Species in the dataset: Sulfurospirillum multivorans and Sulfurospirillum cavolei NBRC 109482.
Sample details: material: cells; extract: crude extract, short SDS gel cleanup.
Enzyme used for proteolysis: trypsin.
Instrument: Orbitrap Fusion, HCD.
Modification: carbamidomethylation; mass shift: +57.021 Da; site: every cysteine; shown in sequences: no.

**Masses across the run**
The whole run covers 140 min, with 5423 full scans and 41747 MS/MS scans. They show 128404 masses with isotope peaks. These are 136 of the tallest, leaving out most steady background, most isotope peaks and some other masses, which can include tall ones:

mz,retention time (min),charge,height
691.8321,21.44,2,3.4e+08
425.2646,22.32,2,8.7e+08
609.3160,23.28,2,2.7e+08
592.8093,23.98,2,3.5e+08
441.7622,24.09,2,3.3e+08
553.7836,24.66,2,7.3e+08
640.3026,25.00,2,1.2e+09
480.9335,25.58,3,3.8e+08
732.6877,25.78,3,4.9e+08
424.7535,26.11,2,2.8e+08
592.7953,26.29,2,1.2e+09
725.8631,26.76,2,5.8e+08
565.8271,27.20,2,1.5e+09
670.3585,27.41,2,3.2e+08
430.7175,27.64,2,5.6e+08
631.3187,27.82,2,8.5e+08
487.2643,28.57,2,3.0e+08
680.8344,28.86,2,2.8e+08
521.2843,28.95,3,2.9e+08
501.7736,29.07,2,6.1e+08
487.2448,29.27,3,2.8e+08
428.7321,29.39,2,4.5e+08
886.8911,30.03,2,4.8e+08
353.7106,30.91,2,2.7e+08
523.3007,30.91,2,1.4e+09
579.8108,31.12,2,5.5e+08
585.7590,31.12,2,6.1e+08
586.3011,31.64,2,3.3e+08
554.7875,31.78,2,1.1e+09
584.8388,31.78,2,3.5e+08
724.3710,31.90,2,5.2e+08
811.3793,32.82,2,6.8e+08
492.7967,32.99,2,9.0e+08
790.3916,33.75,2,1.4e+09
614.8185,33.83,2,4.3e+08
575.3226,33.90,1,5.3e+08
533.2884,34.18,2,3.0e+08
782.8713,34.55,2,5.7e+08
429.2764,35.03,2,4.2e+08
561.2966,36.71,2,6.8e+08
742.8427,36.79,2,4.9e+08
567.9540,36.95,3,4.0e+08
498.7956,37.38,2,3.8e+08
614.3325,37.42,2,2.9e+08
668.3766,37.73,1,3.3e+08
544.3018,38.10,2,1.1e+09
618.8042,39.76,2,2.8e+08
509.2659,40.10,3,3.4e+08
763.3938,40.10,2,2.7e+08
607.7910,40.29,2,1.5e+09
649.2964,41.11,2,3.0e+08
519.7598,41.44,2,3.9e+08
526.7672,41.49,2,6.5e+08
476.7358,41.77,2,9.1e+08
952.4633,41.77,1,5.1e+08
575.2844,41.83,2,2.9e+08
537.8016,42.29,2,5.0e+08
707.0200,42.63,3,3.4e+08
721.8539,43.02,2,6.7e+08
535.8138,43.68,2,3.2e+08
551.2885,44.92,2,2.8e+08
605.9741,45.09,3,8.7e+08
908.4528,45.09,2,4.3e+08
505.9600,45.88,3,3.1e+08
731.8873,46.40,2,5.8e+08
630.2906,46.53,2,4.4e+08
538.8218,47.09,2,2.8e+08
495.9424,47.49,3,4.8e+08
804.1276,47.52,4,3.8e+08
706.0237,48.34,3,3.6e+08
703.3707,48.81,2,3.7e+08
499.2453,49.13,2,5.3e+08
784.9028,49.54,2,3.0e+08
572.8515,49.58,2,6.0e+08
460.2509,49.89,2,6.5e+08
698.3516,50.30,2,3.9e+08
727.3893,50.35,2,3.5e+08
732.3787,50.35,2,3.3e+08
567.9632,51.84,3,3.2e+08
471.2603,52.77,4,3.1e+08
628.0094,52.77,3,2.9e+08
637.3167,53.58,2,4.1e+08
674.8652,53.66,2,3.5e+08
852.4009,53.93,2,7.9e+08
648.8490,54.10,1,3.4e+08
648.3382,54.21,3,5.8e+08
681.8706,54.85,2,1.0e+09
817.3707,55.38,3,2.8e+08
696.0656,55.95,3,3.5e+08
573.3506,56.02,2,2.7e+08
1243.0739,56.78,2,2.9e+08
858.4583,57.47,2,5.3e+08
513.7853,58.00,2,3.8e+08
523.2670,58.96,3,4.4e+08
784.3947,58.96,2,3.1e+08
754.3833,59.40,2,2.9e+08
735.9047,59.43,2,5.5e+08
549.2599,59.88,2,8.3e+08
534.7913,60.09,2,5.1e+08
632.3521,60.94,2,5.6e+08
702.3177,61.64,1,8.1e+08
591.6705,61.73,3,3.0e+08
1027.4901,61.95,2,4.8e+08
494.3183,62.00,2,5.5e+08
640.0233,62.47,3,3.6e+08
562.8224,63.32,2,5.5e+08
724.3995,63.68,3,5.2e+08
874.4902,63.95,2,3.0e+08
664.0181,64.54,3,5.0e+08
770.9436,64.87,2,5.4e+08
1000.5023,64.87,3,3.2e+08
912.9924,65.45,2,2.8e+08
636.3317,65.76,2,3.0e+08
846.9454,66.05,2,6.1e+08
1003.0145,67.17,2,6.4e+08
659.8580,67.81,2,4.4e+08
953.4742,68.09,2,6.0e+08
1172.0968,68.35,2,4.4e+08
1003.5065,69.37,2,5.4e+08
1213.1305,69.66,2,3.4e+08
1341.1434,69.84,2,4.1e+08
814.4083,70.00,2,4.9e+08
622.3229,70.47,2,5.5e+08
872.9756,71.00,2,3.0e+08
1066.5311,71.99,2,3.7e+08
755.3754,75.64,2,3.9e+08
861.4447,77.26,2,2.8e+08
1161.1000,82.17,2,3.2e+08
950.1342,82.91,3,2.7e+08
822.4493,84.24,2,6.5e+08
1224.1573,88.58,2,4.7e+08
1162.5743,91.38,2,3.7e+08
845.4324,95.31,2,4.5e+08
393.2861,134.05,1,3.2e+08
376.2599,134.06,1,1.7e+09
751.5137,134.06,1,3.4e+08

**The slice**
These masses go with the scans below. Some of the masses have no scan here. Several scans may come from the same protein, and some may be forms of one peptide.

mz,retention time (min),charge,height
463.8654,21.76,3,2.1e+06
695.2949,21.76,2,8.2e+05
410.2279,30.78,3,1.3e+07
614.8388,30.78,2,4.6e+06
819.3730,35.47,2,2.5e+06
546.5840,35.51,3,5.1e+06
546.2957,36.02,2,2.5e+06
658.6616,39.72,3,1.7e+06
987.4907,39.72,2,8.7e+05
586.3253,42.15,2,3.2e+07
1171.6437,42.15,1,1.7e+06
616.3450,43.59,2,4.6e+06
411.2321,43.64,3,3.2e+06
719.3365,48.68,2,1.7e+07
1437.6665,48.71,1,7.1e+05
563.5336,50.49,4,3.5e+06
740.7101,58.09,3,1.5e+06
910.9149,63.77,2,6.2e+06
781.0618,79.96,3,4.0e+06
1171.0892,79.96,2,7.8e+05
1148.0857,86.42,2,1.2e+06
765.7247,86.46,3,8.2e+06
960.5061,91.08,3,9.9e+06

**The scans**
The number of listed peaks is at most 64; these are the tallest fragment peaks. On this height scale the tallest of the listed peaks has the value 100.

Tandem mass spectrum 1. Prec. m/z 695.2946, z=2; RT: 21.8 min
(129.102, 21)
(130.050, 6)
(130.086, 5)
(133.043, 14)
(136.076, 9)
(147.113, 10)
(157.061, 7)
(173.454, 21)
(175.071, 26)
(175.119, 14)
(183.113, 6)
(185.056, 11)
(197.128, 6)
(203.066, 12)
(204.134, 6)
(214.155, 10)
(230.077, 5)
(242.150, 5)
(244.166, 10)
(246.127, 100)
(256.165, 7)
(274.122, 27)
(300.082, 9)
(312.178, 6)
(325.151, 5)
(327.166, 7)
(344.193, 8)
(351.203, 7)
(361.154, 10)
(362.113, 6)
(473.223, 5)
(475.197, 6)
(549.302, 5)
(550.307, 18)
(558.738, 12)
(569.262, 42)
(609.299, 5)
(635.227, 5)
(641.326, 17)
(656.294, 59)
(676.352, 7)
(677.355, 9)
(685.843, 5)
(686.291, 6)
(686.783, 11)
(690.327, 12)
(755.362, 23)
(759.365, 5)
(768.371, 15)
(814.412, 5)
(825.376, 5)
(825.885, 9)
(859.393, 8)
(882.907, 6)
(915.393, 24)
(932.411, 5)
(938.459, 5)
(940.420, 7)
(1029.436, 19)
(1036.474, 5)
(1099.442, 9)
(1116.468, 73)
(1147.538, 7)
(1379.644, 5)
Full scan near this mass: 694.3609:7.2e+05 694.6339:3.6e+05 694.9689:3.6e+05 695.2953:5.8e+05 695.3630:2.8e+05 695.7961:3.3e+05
Ranking:
* CISNCVSPCHR: almost certain
Protein: Dioxygenase (SMUL_0854, A0AA86AKA9)
Peak assignments:
133.043 a1+
175.119 y1+
246.127 a2+
274.122 b2+
312.178 y2+
361.154 b3+
362.113 int(SNC)
475.197 b4+
558.738 y9++
569.262 y4+
635.227 b5+
656.294 y5+
686.291 p-H2O++
686.783 p-NH3++
755.362 y6+
915.393 y7+
1029.436 y8+
1099.442 y9-NH3+
1116.468 y9+

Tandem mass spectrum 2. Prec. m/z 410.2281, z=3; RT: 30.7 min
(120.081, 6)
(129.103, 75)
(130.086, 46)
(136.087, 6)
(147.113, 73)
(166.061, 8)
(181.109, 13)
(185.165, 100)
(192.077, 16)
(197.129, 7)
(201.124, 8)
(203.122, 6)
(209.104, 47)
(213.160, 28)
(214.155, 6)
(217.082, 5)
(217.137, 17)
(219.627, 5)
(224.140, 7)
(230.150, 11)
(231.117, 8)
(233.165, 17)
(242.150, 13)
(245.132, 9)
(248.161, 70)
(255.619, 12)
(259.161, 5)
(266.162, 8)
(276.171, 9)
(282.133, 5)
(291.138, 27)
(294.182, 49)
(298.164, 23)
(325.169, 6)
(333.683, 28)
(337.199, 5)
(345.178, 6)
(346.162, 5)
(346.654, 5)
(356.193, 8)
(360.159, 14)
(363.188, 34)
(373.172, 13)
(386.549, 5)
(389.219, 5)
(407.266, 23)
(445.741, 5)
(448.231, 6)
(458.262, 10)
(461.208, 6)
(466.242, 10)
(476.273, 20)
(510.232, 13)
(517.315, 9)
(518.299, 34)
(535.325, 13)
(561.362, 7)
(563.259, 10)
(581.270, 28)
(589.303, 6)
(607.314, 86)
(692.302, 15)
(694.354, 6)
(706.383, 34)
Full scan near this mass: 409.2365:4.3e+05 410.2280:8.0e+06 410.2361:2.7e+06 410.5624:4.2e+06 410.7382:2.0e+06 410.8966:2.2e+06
Ranking:
* AHKEDIQLFK: almost certain
Protein: Dioxygenase (SMUL_0854, A0AA86AKA9)
Peak assignments:
120.081 F immonium
129.103 y1-H2O+
130.086 y1-NH3+
147.113 y1+
181.109 a2+
209.104 b2+
276.171 y2-H2O+
282.133 b5-H2O++
291.138 b5++
294.182 y2+
298.164 y7+++
337.199 b3+
373.172 int(KED)
386.549 y9+++
389.219 int(QLF)
407.266 y3+
448.231 b4-H2O+
466.242 b4+
510.232 int(HKED)
517.315 y4-H2O+
518.299 y4-NH3+
535.325 y4+
563.259 b5-H2O+
581.270 b5+
694.354 b6+

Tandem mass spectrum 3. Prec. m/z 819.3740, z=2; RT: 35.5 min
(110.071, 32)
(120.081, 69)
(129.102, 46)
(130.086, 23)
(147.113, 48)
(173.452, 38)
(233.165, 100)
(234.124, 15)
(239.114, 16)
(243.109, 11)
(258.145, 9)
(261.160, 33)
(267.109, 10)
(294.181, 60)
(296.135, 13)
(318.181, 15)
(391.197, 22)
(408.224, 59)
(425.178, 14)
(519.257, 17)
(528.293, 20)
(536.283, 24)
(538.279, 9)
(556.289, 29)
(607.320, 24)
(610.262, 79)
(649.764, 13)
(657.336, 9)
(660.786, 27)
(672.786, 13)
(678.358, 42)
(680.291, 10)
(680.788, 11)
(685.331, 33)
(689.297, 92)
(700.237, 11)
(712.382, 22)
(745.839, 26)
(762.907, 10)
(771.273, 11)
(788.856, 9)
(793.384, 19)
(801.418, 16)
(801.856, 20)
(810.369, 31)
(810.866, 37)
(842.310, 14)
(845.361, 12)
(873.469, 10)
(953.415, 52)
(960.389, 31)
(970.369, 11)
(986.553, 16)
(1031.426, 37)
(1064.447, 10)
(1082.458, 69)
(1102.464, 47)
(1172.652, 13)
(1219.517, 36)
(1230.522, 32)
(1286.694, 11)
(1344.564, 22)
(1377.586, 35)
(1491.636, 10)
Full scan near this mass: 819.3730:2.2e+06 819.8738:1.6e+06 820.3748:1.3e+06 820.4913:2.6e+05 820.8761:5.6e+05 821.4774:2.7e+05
Ranking:
* FIGTHECDAAQNFK: almost certain
Protein: Dioxygenase (SMUL_0854, A0AA86AKA9)
Peak assignments:
110.071 H immonium
120.081 F immonium
129.102 y1-H2O+
130.086 y1-NH3+
147.113 y1+
233.165 a2+
239.114 int(TH)
243.109 int(QN)
261.160 b2+
267.109 int(HE)
294.181 y2+
296.135 int(GTH)
318.181 b3+
391.197 y3-NH3+
408.224 y3+
425.178 int(GTHE)
519.257 y4-NH3+
528.293 a5+
536.283 y4+
538.279 b5-H2O+
556.289 b5+
607.320 y5+
610.262 y10++
657.336 a6+
660.786 y11++
672.786 b12++
678.358 y6+
680.291 y12-H2O++
680.788 y12-NH3++
685.331 b6+
689.297 y12++
745.839 y13++
793.384 y7+
810.369 p-H2O++
810.866 p-NH3++
845.361 b7+
953.415 y8+
960.389 b8+
1031.426 b9+
1064.447 y9-H2O+
1082.458 y9+
1102.464 b10+
1219.517 y10+
1230.522 b11+
1344.564 b12+
1377.586 y12+
1491.636 b13+

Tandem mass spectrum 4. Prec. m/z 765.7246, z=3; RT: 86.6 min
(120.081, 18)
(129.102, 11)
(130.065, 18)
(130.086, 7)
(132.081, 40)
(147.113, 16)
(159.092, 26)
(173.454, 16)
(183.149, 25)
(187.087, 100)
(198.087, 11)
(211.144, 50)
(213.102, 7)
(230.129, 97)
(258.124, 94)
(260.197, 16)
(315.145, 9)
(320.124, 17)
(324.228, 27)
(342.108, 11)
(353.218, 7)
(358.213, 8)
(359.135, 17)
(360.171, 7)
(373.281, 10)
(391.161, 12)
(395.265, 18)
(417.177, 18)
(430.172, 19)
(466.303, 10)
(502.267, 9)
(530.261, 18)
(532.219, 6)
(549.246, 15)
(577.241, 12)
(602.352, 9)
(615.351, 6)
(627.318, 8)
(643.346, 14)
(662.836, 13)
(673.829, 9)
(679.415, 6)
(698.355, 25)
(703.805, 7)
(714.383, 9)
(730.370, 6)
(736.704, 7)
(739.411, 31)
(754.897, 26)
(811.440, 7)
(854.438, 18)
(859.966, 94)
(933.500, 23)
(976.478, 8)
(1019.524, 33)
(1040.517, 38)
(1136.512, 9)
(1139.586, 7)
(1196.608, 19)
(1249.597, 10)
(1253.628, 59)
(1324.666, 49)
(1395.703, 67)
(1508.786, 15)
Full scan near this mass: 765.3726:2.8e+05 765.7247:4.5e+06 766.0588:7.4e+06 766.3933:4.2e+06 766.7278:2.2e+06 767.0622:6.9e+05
Ranking:
* AWGDFPLIAAGGVWDHNDILK: almost certain
Protein: Dioxygenase (SMUL_0854, A0AA86AKA9)
Peak assignments:
120.081 F immonium
129.102 y1-H2O+
130.086 y1-NH3+
147.113 y1+
159.092 W immonium
183.149 int(PL-CO)
211.144 int(PL)
230.129 a2+
258.124 b2+
260.197 y2+
315.145 b3+
320.124 int(GDF)
324.228 int(PLI)
358.213 int(FPL)
359.135 int(WGD)
373.281 y3+
395.265 int(PLIA)
417.177 int(GDFP)
430.172 b4+
466.303 int(PLIAA)
549.246 a5+
577.241 b5+
602.352 y5+
627.318 y11++
662.836 y12++
698.355 y13++
739.411 y6+
754.897 y14++
811.440 y15++
854.438 y7+
859.966 y16++
933.500 y17++
1019.524 y19++
1040.517 y8+
1139.586 y9+
1196.608 y10+
1253.628 y11+
1324.666 y12+
1395.703 y13+
1508.786 y14+

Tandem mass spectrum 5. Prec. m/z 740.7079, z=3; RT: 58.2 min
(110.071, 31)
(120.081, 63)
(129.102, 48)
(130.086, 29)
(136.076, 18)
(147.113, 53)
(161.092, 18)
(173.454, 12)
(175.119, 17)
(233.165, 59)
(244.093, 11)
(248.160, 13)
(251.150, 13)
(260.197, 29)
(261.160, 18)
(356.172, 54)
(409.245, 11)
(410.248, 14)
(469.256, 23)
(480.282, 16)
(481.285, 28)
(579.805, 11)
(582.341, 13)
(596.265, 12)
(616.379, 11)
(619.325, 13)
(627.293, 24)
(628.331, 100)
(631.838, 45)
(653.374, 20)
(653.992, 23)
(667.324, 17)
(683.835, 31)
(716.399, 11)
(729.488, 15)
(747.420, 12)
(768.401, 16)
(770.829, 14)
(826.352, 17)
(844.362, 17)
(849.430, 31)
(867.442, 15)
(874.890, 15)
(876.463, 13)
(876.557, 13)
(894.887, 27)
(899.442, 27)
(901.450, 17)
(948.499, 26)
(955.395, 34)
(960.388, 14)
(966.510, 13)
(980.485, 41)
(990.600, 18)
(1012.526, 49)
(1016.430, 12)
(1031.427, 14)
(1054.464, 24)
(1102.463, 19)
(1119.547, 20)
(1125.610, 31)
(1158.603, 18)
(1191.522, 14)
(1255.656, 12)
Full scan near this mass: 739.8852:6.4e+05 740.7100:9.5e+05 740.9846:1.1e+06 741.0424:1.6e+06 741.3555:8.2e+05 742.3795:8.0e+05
Compared with scan 3, this peptide measures about 582.37 Da heavier. Recurring here: that scan's b2+, b8+, b9+, b10+ and y1+. Moved by the same mass, divided by the ion's charge: scan 3's y2+ to 876.557 (y7+ here), y3+ to 990.600 (y8+ here), y10++ to 901.450 (y15++ here), y12++ to 980.485 (y17++ here).
Ranking:
* FIGTHECDAAQNFKEVLLK: almost certain
Protein: Dioxygenase (SMUL_0854, A0AA86AKA9)
Peak assignments:
110.071 H immonium
120.081 F immonium
129.102 y1-H2O+
130.086 y1-NH3+
147.113 y1+
233.165 a2+
260.197 y2+
261.160 b2+
653.992 y17+++
667.324 b6-H2O+
729.488 y6+
768.401 y13++
874.890 b15++
876.557 y7+
901.450 y15++
960.388 b8+
980.485 y17++
990.600 y8+
1031.427 b9+
1102.463 b10+
Likely also present: MGEHLVVTVPPGTQVLDAETK, charge 3, m/z 741.06; its peaks: y2+ 248.160, b8+ 867.442, b9+ 966.510, y11+ 1158.603, y12+ 1255.656

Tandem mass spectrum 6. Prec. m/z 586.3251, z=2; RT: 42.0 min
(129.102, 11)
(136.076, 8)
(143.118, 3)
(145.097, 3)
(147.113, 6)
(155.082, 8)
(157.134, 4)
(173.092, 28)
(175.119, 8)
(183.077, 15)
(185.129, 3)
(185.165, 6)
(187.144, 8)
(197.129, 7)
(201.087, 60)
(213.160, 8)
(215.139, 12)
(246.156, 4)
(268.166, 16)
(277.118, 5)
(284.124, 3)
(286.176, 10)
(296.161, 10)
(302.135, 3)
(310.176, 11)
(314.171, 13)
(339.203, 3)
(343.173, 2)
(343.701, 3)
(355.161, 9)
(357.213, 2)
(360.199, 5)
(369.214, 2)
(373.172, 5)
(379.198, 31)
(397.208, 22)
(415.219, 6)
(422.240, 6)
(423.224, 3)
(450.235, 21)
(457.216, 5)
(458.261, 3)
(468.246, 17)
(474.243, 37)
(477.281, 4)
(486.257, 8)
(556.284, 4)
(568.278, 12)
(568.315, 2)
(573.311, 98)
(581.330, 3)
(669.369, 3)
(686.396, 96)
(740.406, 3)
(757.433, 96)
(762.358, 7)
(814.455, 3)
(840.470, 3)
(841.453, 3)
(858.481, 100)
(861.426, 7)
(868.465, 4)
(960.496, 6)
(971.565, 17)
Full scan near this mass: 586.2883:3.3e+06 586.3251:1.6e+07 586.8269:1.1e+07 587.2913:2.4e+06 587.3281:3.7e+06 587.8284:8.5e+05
Ranking:
* EALTAIVNNAR: almost certain
Protein: Dioxygenase (SMUL_0854, A0AA86AKA9)
Peak assignments:
157.134 int(AL-CO)
173.092 a2+
175.119 y1+
183.077 b2-H2O+
185.129 int(AL)
185.165 int(IV-CO)
187.144 int(LT-CO)
197.129 int(LT-H2O)
201.087 b2+
213.160 int(IV)
215.139 int(LT)
246.156 y2+
286.176 a3+
296.161 b3-H2O+
314.171 b3+
343.173 y3-NH3+
343.701 y6++
357.213 int(ALTA)
360.199 y3+
397.208 b4-H2O+
415.219 b4+
457.216 y4-NH3+
458.261 a5+
468.246 b5-H2O+
474.243 y4+
477.281 y9-H2O++
486.257 b5+
556.284 y5-NH3+
573.311 y5+
581.330 b6-H2O+
669.369 y6-NH3+
686.396 y6+
740.406 y7-NH3+
757.433 y7+
840.470 y8-H2O+
841.453 y8-NH3+
858.481 y8+
971.565 y9+

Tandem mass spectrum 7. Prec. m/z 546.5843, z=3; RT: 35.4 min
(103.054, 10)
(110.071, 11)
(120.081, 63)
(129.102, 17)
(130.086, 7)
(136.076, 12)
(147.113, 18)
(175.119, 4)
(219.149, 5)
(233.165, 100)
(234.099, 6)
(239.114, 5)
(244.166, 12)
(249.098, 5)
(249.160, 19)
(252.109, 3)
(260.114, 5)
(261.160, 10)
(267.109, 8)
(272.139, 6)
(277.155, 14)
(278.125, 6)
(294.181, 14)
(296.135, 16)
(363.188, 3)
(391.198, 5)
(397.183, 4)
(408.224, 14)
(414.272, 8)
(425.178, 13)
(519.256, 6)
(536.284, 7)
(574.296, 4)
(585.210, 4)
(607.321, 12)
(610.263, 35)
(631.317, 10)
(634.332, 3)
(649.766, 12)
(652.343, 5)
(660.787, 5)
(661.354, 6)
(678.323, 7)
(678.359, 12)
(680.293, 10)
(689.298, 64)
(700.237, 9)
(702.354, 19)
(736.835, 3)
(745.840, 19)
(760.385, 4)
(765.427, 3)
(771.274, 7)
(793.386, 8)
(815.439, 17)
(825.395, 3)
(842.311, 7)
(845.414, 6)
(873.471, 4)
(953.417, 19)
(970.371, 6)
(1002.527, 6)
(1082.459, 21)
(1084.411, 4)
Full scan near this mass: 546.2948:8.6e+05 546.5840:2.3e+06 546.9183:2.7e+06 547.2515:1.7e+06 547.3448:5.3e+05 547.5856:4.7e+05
The same neutral mass as scan 3, in a different charge state and at about the same time. Shared peaks include that scan's y6+, y7+, y8+, y9+, y10++, y11++, y12++ and y13++.
Ranking:
* FIGTHECDAAQNFK: almost certain
Protein: Dioxygenase (SMUL_0854, A0AA86AKA9)
Peak assignments:
110.071 H immonium
120.081 F immonium
129.102 y1-H2O+
130.086 y1-NH3+
147.113 y1+
233.165 a2+
239.114 int(TH)
249.098 int(HE-H2O)
261.160 b2+
267.109 int(HE)
277.155 y2-NH3+
278.125 int(GTH-H2O)
294.181 y2+
296.135 int(GTH)
391.198 y3-NH3+
408.224 y3+
425.178 int(GTHE)
519.256 y4-NH3+
536.284 y4+
607.321 y5+
610.263 y10++
660.787 y11++
678.359 y6+
680.293 y12-H2O++
689.298 y12++
736.835 y13-H2O++
745.840 y13++
793.386 y7+
953.417 y8+
1082.459 y9+
Likely also present: LYIAGNVGER, charge 2, m/z 546.30; its peaks: y1+ 175.119, y5+ 574.296, y6+ 631.317, y7+ 702.354, y8+ 815.439

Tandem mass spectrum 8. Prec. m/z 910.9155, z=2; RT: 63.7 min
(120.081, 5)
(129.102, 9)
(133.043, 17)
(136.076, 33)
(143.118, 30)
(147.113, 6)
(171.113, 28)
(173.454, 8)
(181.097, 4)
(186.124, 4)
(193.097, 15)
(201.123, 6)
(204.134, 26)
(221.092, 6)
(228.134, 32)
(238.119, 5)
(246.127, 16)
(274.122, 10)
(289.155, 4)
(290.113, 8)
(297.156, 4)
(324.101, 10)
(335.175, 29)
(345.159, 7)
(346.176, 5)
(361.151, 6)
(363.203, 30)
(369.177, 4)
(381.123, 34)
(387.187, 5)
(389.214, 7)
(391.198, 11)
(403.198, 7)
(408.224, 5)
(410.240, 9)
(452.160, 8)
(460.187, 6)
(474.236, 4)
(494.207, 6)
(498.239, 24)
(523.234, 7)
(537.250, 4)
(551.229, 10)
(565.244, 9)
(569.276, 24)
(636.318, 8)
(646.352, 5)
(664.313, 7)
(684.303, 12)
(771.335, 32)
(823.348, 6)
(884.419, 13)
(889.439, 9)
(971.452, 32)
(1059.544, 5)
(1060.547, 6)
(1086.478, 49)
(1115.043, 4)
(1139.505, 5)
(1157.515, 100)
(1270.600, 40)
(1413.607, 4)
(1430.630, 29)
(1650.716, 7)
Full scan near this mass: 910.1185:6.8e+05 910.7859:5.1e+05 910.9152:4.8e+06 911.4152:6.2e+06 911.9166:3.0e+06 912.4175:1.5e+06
Ranking:
* AVGYCIADSLSDAYMGK: almost certain
Protein: Dioxygenase (SMUL_0854, A0AA86AKA9)
Peak assignments:
129.102 y1-H2O+
133.043 C(cam) immonium
136.076 Y immonium
143.118 a2+
147.113 y1+
171.113 b2+
186.124 y2-H2O+
193.097 int(GY-CO)
204.134 y2+
221.092 int(GY)
228.134 b3+
246.127 int(CI-CO)
274.122 int(CI)
324.101 int(YC)
335.175 y3+
345.159 int(CIA)
363.203 a4+
381.123 int(GYC)
387.187 int(IADS)
391.198 b4+
460.187 int(CIAD)
494.207 int(GYCI)
498.239 y4+
523.234 a5+
551.229 b5+
569.276 y5+
636.318 a6+
664.313 b6+
684.303 y6+
771.335 y7+
884.419 y8+
971.452 y9+
1086.478 y10+
1139.505 y11-H2O+
1157.515 y11+
1270.600 y12+
1413.607 y13-NH3+
1430.630 y13+
1650.716 y15+
Likely also present: ISLGEPETKECLFYGLGADGTVGANK, charge 3, m/z 909.45; its peaks: b2+ 201.123, y4+ 389.214, y7+ 646.352, y10+ 889.439, y12+ 1059.544

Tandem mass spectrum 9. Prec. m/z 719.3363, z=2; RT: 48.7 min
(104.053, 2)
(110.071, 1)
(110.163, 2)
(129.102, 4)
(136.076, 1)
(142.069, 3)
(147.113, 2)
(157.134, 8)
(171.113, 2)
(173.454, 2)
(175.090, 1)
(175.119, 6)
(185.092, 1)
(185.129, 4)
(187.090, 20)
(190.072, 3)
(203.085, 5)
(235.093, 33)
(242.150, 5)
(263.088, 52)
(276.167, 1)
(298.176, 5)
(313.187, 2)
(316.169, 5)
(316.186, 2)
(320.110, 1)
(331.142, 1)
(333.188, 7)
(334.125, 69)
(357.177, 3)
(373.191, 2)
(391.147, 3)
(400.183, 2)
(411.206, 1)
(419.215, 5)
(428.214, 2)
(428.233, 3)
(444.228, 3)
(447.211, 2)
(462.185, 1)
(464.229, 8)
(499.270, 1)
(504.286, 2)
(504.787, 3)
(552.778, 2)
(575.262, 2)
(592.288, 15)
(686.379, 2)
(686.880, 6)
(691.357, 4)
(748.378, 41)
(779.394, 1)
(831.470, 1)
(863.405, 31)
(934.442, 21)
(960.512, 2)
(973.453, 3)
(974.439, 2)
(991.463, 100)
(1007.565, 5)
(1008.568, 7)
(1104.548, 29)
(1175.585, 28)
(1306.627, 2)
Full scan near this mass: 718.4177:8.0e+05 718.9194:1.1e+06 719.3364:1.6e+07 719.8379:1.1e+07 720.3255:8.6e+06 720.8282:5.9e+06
Ranking:
* MMALGADGVQMGTR: almost certain
Protein: Dioxygenase (SMUL_0854, A0AA86AKA9)
Peak assignments:
104.053 M immonium
157.134 int(AL-CO)
171.113 int(LG)
175.090 int(MA-CO)
175.119 y1+
185.129 int(AL)
203.085 int(MA)
235.093 a2+
242.150 int(ALG)
263.088 b2+
276.167 y2+
313.187 int(ALGA)
316.169 int(MAL)
333.188 y3+
334.125 b3+
357.177 int(LGAD)
373.191 int(MALG)
400.183 int(DGVQ)
419.215 a4+
447.211 b4+
464.229 y4+
552.778 y11++
592.288 y5+
691.357 y6+
748.378 y7+
863.405 y8+
934.442 y9+
973.453 y10-H2O+
974.439 b10+
991.463 y10+
1104.548 y11+
1175.585 y12+
1306.627 y13+

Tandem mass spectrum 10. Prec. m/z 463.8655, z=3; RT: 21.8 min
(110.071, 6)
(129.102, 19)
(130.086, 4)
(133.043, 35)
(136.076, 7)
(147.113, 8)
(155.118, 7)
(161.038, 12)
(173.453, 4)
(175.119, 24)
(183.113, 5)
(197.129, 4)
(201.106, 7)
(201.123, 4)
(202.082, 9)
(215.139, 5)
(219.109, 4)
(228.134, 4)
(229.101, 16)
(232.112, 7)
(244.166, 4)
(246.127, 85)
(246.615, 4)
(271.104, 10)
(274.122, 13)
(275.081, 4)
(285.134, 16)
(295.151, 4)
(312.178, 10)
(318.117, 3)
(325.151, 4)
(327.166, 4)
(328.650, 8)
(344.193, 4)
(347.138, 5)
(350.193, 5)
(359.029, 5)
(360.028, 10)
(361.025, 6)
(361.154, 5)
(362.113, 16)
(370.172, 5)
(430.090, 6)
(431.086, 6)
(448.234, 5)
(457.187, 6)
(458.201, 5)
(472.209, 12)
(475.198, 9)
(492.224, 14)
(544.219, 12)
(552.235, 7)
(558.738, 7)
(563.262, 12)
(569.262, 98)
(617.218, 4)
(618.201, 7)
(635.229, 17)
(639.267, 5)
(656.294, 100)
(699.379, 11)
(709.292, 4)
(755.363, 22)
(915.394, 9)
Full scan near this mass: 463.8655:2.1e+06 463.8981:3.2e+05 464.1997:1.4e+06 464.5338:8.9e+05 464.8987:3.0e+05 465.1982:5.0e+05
The same neutral mass as scan 1, in a different charge state and at about the same time. The peaks in common include that scan's b5+, y1+, y2+, y4+, y5+, y6+, y7+ and y9++.
Ranking:
* CISNCVSPCHR: almost certain
Protein: Dioxygenase (SMUL_0854, A0AA86AKA9)
Peak assignments:
110.071 H immonium
133.043 a1+
175.119 y1+
183.113 int(IS-H2O)
201.123 int(IS)
202.082 int(SN)
246.127 a2+
274.122 b2+
275.081 int(NC)
285.134 y4++
295.151 y2-NH3+
312.178 y2+
328.650 y5++
347.138 int(CVS)
361.154 b3+
362.113 int(SNC)
457.187 b4-H2O+
458.201 y7++
472.209 y3+
475.198 b4+
552.235 y4-NH3+
558.738 y9++
569.262 y4+
617.218 b5-H2O+
618.201 b5-NH3+
635.229 b5+
639.267 y5-NH3+
656.294 y5+
755.363 y6+
915.394 y7+

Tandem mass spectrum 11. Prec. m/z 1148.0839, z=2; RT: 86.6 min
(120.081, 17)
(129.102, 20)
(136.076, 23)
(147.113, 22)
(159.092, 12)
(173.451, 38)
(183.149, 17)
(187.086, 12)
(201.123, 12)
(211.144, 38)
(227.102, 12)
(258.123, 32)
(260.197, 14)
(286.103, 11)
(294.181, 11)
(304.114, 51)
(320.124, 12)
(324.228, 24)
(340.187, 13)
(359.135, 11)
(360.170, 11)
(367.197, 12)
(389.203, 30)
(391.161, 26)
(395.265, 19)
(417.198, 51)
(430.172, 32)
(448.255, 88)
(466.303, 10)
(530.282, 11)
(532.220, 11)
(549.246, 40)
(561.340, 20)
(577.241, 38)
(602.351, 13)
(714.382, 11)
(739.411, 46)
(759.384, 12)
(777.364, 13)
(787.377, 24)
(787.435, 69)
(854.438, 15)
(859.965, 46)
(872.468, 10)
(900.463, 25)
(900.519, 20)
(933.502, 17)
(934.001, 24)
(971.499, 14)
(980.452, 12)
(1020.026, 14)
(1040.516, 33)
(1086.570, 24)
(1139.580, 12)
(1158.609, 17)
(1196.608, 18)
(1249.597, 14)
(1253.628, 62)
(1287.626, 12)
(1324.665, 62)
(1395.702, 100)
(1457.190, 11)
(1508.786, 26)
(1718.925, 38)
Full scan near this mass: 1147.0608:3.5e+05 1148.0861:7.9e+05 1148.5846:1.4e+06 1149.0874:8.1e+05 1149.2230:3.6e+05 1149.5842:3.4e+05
Same neutral mass as scan 4, at another charge and at about the same time. Recurring here: scan 4's y9+, y10+, y11+, y12+, y13+, y14+, y16++ and y17++.
Ranking:
* AWGDFPLIAAGGVWDHNDILK: almost certain
Protein: Dioxygenase (SMUL_0854, A0AA86AKA9)
Peak assignments:
120.081 F immonium
129.102 y1-H2O+
147.113 y1+
159.092 W immonium
183.149 int(PL-CO)
211.144 int(PL)
258.123 b2+
260.197 y2+
320.124 int(GDF)
324.228 int(PLI)
359.135 int(WGD)
395.265 int(PLIA)
430.172 b4+
466.303 int(PLIAA)
549.246 a5+
577.241 b5+
602.351 y5+
739.411 y6+
759.384 a7+
787.377 b7+
854.438 y7+
859.965 y16++
872.468 a8+
900.463 b8+
933.502 y17++
934.001 y17++ isotope
971.499 b9+
1040.516 y8+
1139.580 y9+
1196.608 y10+
1253.628 y11+
1324.665 y12+
1395.702 y13+
1508.786 y14+
1718.925 y16+
Likely also present: TSDLIPMCHPLMLTSVNCDVEELPELPGFK, charge 3, m/z 1148.22; its peaks: y2+ 294.181, b3+ 304.114, b4+ 417.198, y4+ 448.255, b5+ 530.282, y5+ 561.340, y7+ 787.435, y8+ 900.519, y10+ 1158.609

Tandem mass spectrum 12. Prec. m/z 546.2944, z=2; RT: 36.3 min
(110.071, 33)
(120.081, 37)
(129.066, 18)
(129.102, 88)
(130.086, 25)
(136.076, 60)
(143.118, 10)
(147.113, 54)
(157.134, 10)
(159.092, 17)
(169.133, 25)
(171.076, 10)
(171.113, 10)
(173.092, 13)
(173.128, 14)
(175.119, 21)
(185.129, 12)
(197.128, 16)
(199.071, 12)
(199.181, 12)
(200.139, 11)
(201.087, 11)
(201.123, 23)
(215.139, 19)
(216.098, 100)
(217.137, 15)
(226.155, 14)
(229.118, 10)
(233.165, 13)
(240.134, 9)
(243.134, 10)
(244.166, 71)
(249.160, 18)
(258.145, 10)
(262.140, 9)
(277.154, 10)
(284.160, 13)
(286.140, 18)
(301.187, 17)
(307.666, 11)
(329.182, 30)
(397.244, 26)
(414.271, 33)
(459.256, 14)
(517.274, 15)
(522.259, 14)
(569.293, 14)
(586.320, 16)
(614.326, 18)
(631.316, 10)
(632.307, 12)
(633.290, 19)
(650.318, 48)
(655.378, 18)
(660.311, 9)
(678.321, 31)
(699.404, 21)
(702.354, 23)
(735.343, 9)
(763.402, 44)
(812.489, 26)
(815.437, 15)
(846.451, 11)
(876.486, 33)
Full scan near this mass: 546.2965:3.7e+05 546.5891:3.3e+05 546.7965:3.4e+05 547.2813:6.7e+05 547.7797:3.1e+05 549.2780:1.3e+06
Ranking:
* TNLIQM(ox)VEK: almost certain
Protein: Dioxygenase (SMUL_0854, A0AA86AKA9)
Peak assignments:
129.102 y1-H2O+
130.086 y1-NH3+
147.113 y1+
199.071 b2-NH3+
216.098 b2+
258.145 y2-H2O+
301.187 a3+
329.182 b3+
522.259 y4+
586.320 y5-CH4SO+
632.307 y5-H2O+
633.290 y5-NH3+
650.318 y5+
699.404 y6-CH4SO+
763.402 y6+
812.489 y7-CH4SO+
876.486 y7+

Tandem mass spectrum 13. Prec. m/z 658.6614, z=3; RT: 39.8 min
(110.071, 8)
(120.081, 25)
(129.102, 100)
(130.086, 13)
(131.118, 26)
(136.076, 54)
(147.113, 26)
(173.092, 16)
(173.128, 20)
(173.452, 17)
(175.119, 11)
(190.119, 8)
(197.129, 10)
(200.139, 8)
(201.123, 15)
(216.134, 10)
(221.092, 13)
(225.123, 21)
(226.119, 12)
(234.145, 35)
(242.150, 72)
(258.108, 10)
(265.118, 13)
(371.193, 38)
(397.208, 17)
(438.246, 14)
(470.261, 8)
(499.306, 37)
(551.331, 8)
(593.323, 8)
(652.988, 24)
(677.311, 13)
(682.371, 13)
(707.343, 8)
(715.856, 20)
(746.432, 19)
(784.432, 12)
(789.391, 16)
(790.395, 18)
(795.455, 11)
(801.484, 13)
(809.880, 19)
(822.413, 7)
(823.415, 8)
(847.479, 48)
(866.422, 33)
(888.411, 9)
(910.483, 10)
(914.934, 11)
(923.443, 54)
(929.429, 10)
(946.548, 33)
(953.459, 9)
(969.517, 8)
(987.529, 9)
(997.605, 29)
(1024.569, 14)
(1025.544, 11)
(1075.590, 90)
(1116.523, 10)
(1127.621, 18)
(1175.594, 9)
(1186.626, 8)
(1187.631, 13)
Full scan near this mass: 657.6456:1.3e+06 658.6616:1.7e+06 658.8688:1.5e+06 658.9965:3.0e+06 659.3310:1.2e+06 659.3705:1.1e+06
Ranking:
* KNINTRPFDTENFYSK: almost certain
Protein: Dioxygenase (SMUL_0854, A0AA86AKA9)
Peak assignments:
120.081 F immonium
129.102 y1-H2O+
130.086 y1-NH3+
136.076 Y immonium
147.113 y1+
216.134 y2-H2O+
226.119 b2-NH3+
234.145 y2+
397.208 y3+
652.988 p-NH3+++
707.343 b12-NH3++
715.856 b12++
789.391 b13++
809.880 y13++
866.422 y14++
888.411 y7+
914.934 y15-NH3++
923.443 y15++

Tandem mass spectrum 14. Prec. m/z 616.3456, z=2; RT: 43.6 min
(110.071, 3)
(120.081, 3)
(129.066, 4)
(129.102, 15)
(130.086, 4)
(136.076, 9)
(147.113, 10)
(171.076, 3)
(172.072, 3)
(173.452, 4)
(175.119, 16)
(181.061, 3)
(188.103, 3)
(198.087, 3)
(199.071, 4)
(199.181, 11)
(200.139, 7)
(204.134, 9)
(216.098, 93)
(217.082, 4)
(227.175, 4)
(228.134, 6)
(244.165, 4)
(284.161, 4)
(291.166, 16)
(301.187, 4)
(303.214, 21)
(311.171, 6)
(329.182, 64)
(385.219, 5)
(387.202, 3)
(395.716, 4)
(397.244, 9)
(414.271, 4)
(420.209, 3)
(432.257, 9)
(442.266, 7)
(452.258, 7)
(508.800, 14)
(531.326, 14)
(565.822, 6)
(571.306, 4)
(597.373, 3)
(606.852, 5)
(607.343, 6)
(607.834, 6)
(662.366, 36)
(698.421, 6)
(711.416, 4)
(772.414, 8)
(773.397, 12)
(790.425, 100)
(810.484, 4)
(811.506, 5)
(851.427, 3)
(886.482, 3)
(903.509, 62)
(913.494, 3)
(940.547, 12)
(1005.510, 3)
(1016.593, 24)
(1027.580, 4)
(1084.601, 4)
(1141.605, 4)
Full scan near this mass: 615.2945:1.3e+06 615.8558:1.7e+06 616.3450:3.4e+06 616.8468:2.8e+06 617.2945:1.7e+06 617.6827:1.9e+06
Against scan 12, this peptide measures about 140.10 Da heavier. The peaks in common include that scan's b2+ and b3+. Shifted by that mass: scan 12's y4+ to 662.366 (y5+ here), y5+ to 790.425 (y6+ here), y6+ to 903.509 (y7+ here), y7+ to 1016.593 (y8+ here).
Ranking:
* TNLIQMVEKR: almost certain
Protein: Dioxygenase (SMUL_0854, A0AA86AKA9)
Peak assignments:
175.119 y1+
188.103 a2+
198.087 b2-H2O+
199.071 b2-NH3+
199.181 int(LI-CO)
200.139 int(NL-CO)
216.098 b2+
227.175 int(LI)
228.134 int(NL)
301.187 a3+
303.214 y2+
311.171 b3-H2O+
329.182 b3+
387.202 y6-NH3++
395.716 y6++
414.271 a4+
432.257 y3+
442.266 b4+
452.258 y7++
508.800 y8++
531.326 y4+
565.822 y9++
607.343 p-H2O++
607.834 p-NH3++
662.366 y5+
772.414 y6-H2O+
773.397 y6-NH3+
790.425 y6+
886.482 y7-NH3+
903.509 y7+
1016.593 y8+

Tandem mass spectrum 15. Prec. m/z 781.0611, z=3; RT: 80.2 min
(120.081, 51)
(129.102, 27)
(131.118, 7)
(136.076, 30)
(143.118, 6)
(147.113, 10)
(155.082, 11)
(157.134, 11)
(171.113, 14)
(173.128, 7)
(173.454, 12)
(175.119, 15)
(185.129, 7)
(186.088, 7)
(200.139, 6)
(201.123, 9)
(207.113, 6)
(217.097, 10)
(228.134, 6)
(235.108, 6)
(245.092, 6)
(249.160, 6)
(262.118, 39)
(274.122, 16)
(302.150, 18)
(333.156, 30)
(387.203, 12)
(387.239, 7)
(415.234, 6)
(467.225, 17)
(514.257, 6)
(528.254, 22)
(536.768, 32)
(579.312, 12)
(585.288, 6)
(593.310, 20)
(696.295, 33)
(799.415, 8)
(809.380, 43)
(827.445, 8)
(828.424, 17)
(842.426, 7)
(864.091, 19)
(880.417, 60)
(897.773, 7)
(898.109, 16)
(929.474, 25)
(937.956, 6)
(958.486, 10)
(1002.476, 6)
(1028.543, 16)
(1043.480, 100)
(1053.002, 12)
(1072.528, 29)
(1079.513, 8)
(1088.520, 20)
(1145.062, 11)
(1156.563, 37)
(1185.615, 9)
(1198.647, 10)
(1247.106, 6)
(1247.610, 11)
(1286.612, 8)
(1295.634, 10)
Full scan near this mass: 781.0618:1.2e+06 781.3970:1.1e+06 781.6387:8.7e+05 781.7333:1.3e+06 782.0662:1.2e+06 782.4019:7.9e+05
Ranking:
* ICGSKPLAMNILYAINDYER: almost certain
Protein: Dioxygenase (SMUL_0854, A0AA86AKA9)
Peak assignments:
136.076 Y immonium
157.134 int(LA-CO)
175.119 y1+
185.129 int(LA)
200.139 int(NI-CO)
207.113 int(YA-CO)
228.134 int(NI)
235.108 int(YA)
274.122 b2+
467.225 y3+
536.768 b10++
593.310 b11++
696.295 y5+
809.380 y6+
827.445 b8+
880.417 y7+
929.474 b17-NH3++
958.486 b9+
1043.480 y8+
1072.528 b10+
1156.563 y9+
1185.615 b11+
Likely also present: FNAVTPGFIATEMTDKLSDEIKESYTSK, charge 4, m/z 781.39; its peaks: y1+ 147.113, b2+ 262.118, b3+ 333.156, y5+ 585.288, y7+ 842.426, y11+ 1286.612

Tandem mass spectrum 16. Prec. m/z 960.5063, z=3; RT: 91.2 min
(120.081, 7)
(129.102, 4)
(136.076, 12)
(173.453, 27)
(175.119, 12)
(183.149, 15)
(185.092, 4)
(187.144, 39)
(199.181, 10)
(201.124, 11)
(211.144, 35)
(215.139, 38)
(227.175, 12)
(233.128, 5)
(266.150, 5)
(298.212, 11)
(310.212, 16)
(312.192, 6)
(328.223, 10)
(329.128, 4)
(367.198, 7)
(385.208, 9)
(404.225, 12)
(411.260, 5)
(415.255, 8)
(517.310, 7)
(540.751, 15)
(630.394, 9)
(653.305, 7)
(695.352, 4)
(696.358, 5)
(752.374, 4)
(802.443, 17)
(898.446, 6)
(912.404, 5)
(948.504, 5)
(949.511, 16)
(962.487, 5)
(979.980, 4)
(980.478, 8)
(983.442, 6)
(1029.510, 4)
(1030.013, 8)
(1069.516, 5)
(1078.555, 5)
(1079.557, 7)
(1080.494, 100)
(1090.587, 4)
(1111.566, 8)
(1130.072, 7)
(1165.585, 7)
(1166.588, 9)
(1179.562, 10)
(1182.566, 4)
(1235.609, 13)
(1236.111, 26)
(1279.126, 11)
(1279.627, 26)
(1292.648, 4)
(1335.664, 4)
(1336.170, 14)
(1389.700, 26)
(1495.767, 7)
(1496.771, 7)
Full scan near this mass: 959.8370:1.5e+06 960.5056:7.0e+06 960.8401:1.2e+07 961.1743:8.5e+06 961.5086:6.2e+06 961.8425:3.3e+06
Ranking: not identified

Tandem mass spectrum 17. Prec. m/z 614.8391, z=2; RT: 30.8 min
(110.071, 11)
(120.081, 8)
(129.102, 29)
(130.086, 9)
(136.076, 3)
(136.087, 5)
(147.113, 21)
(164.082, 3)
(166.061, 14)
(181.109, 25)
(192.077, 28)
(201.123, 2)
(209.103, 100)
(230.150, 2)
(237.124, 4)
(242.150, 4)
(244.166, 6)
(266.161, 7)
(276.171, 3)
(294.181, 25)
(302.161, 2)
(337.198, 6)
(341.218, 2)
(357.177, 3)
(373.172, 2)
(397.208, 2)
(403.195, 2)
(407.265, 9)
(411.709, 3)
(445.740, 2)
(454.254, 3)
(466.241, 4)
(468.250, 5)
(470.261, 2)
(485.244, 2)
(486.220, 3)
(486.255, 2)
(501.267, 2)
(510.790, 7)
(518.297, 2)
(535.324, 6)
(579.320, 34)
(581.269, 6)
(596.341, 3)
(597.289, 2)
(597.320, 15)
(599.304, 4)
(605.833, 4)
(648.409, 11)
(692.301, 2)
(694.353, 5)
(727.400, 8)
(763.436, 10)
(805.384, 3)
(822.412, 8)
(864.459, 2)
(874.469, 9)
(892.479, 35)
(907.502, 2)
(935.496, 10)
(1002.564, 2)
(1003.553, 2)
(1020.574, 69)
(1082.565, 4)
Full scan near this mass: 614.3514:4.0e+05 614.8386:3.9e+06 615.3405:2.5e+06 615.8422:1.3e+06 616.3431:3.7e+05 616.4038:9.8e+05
The same neutral mass as scan 2, at another charge and at about the same time. The peaks in common include that scan's b3+, b4+, b5+, b6+, y1+, y2+, y3+ and y4+.
Ranking:
* AHKEDIQLFK: almost certain
Protein: Dioxygenase (SMUL_0854, A0AA86AKA9)
Peak assignments:
110.071 H immonium
120.081 F immonium
129.102 y1-H2O+
130.086 y1-NH3+
147.113 y1+
181.109 a2+
209.103 b2+
242.150 int(IQ)
266.161 int(HK)
276.171 y2-H2O+
294.181 y2+
337.198 b3+
357.177 int(DIQ)
373.172 int(KED)
403.195 b7-NH3++
407.265 y3+
411.709 b7++
466.241 b4+
468.250 b8++
470.261 int(DIQL)
486.220 int(EDIQ)
486.255 int(KEDI)
510.790 y8++
518.297 y4-NH3+
535.324 y4+
579.320 y9++
581.269 b5+
605.833 p-H2O++
648.409 y5+
694.353 b6+
763.436 y6+
805.384 b7-NH3+
822.412 b7+
874.469 y7-H2O+
892.479 y7+
907.502 a8+
935.496 b8+
1002.564 y8-H2O+
1003.553 y8-NH3+
1020.574 y8+
1082.565 b9+

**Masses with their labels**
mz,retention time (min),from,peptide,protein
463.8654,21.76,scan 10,CISNCVSPCHR,Dioxygenase (A0AA86AKA9)
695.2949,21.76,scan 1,CISNCVSPCHR,Dioxygenase (A0AA86AKA9)
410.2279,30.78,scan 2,AHKEDIQLFK,Dioxygenase (A0AA86AKA9)
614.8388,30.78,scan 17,AHKEDIQLFK,Dioxygenase (A0AA86AKA9)
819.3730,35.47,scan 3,FIGTHECDAAQNFK,Dioxygenase (A0AA86AKA9)
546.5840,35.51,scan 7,FIGTHECDAAQNFK,Dioxygenase (A0AA86AKA9)
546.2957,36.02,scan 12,TNLIQM(ox)VEK,Dioxygenase (A0AA86AKA9)
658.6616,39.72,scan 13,KNINTRPFDTENFYSK,Dioxygenase (A0AA86AKA9)
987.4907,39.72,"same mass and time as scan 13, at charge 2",KNINTRPFDTENFYSK,Dioxygenase (A0AA86AKA9)
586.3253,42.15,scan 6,EALTAIVNNAR,Dioxygenase (A0AA86AKA9)
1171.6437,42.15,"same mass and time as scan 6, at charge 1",EALTAIVNNAR,Dioxygenase (A0AA86AKA9)
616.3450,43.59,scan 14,TNLIQMVEKR,Dioxygenase (A0AA86AKA9)
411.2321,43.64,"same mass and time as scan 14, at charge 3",TNLIQMVEKR,Dioxygenase (A0AA86AKA9)
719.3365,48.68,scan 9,MMALGADGVQMGTR,Dioxygenase (A0AA86AKA9)
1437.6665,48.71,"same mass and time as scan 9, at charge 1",MMALGADGVQMGTR,Dioxygenase (A0AA86AKA9)
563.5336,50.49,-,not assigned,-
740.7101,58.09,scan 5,FIGTHECDAAQNFKEVLLK,Dioxygenase (A0AA86AKA9)
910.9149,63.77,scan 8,AVGYCIADSLSDAYMGK,Dioxygenase (A0AA86AKA9)
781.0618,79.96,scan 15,ICGSKPLAMNILYAINDYER,Dioxygenase (A0AA86AKA9)
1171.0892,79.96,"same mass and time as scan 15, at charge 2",ICGSKPLAMNILYAINDYER,Dioxygenase (A0AA86AKA9)
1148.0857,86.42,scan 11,AWGDFPLIAAGGVWDHNDILK,Dioxygenase (A0AA86AKA9)
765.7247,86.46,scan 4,AWGDFPLIAAGGVWDHNDILK,Dioxygenase (A0AA86AKA9)
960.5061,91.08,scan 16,not assigned,-

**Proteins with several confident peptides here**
- Scans 1, 2, 3, 4, 5, 6, 7, 8, 9, 10, 11, 12, 13, 14, 15 and 17: 12 peptides of Dioxygenase (SMUL_0854, A0AA86AKA9). These scans cover residues 60-86, 88-107, 208-271, 283-292, 299-309 and 315-331 of its 365 residues.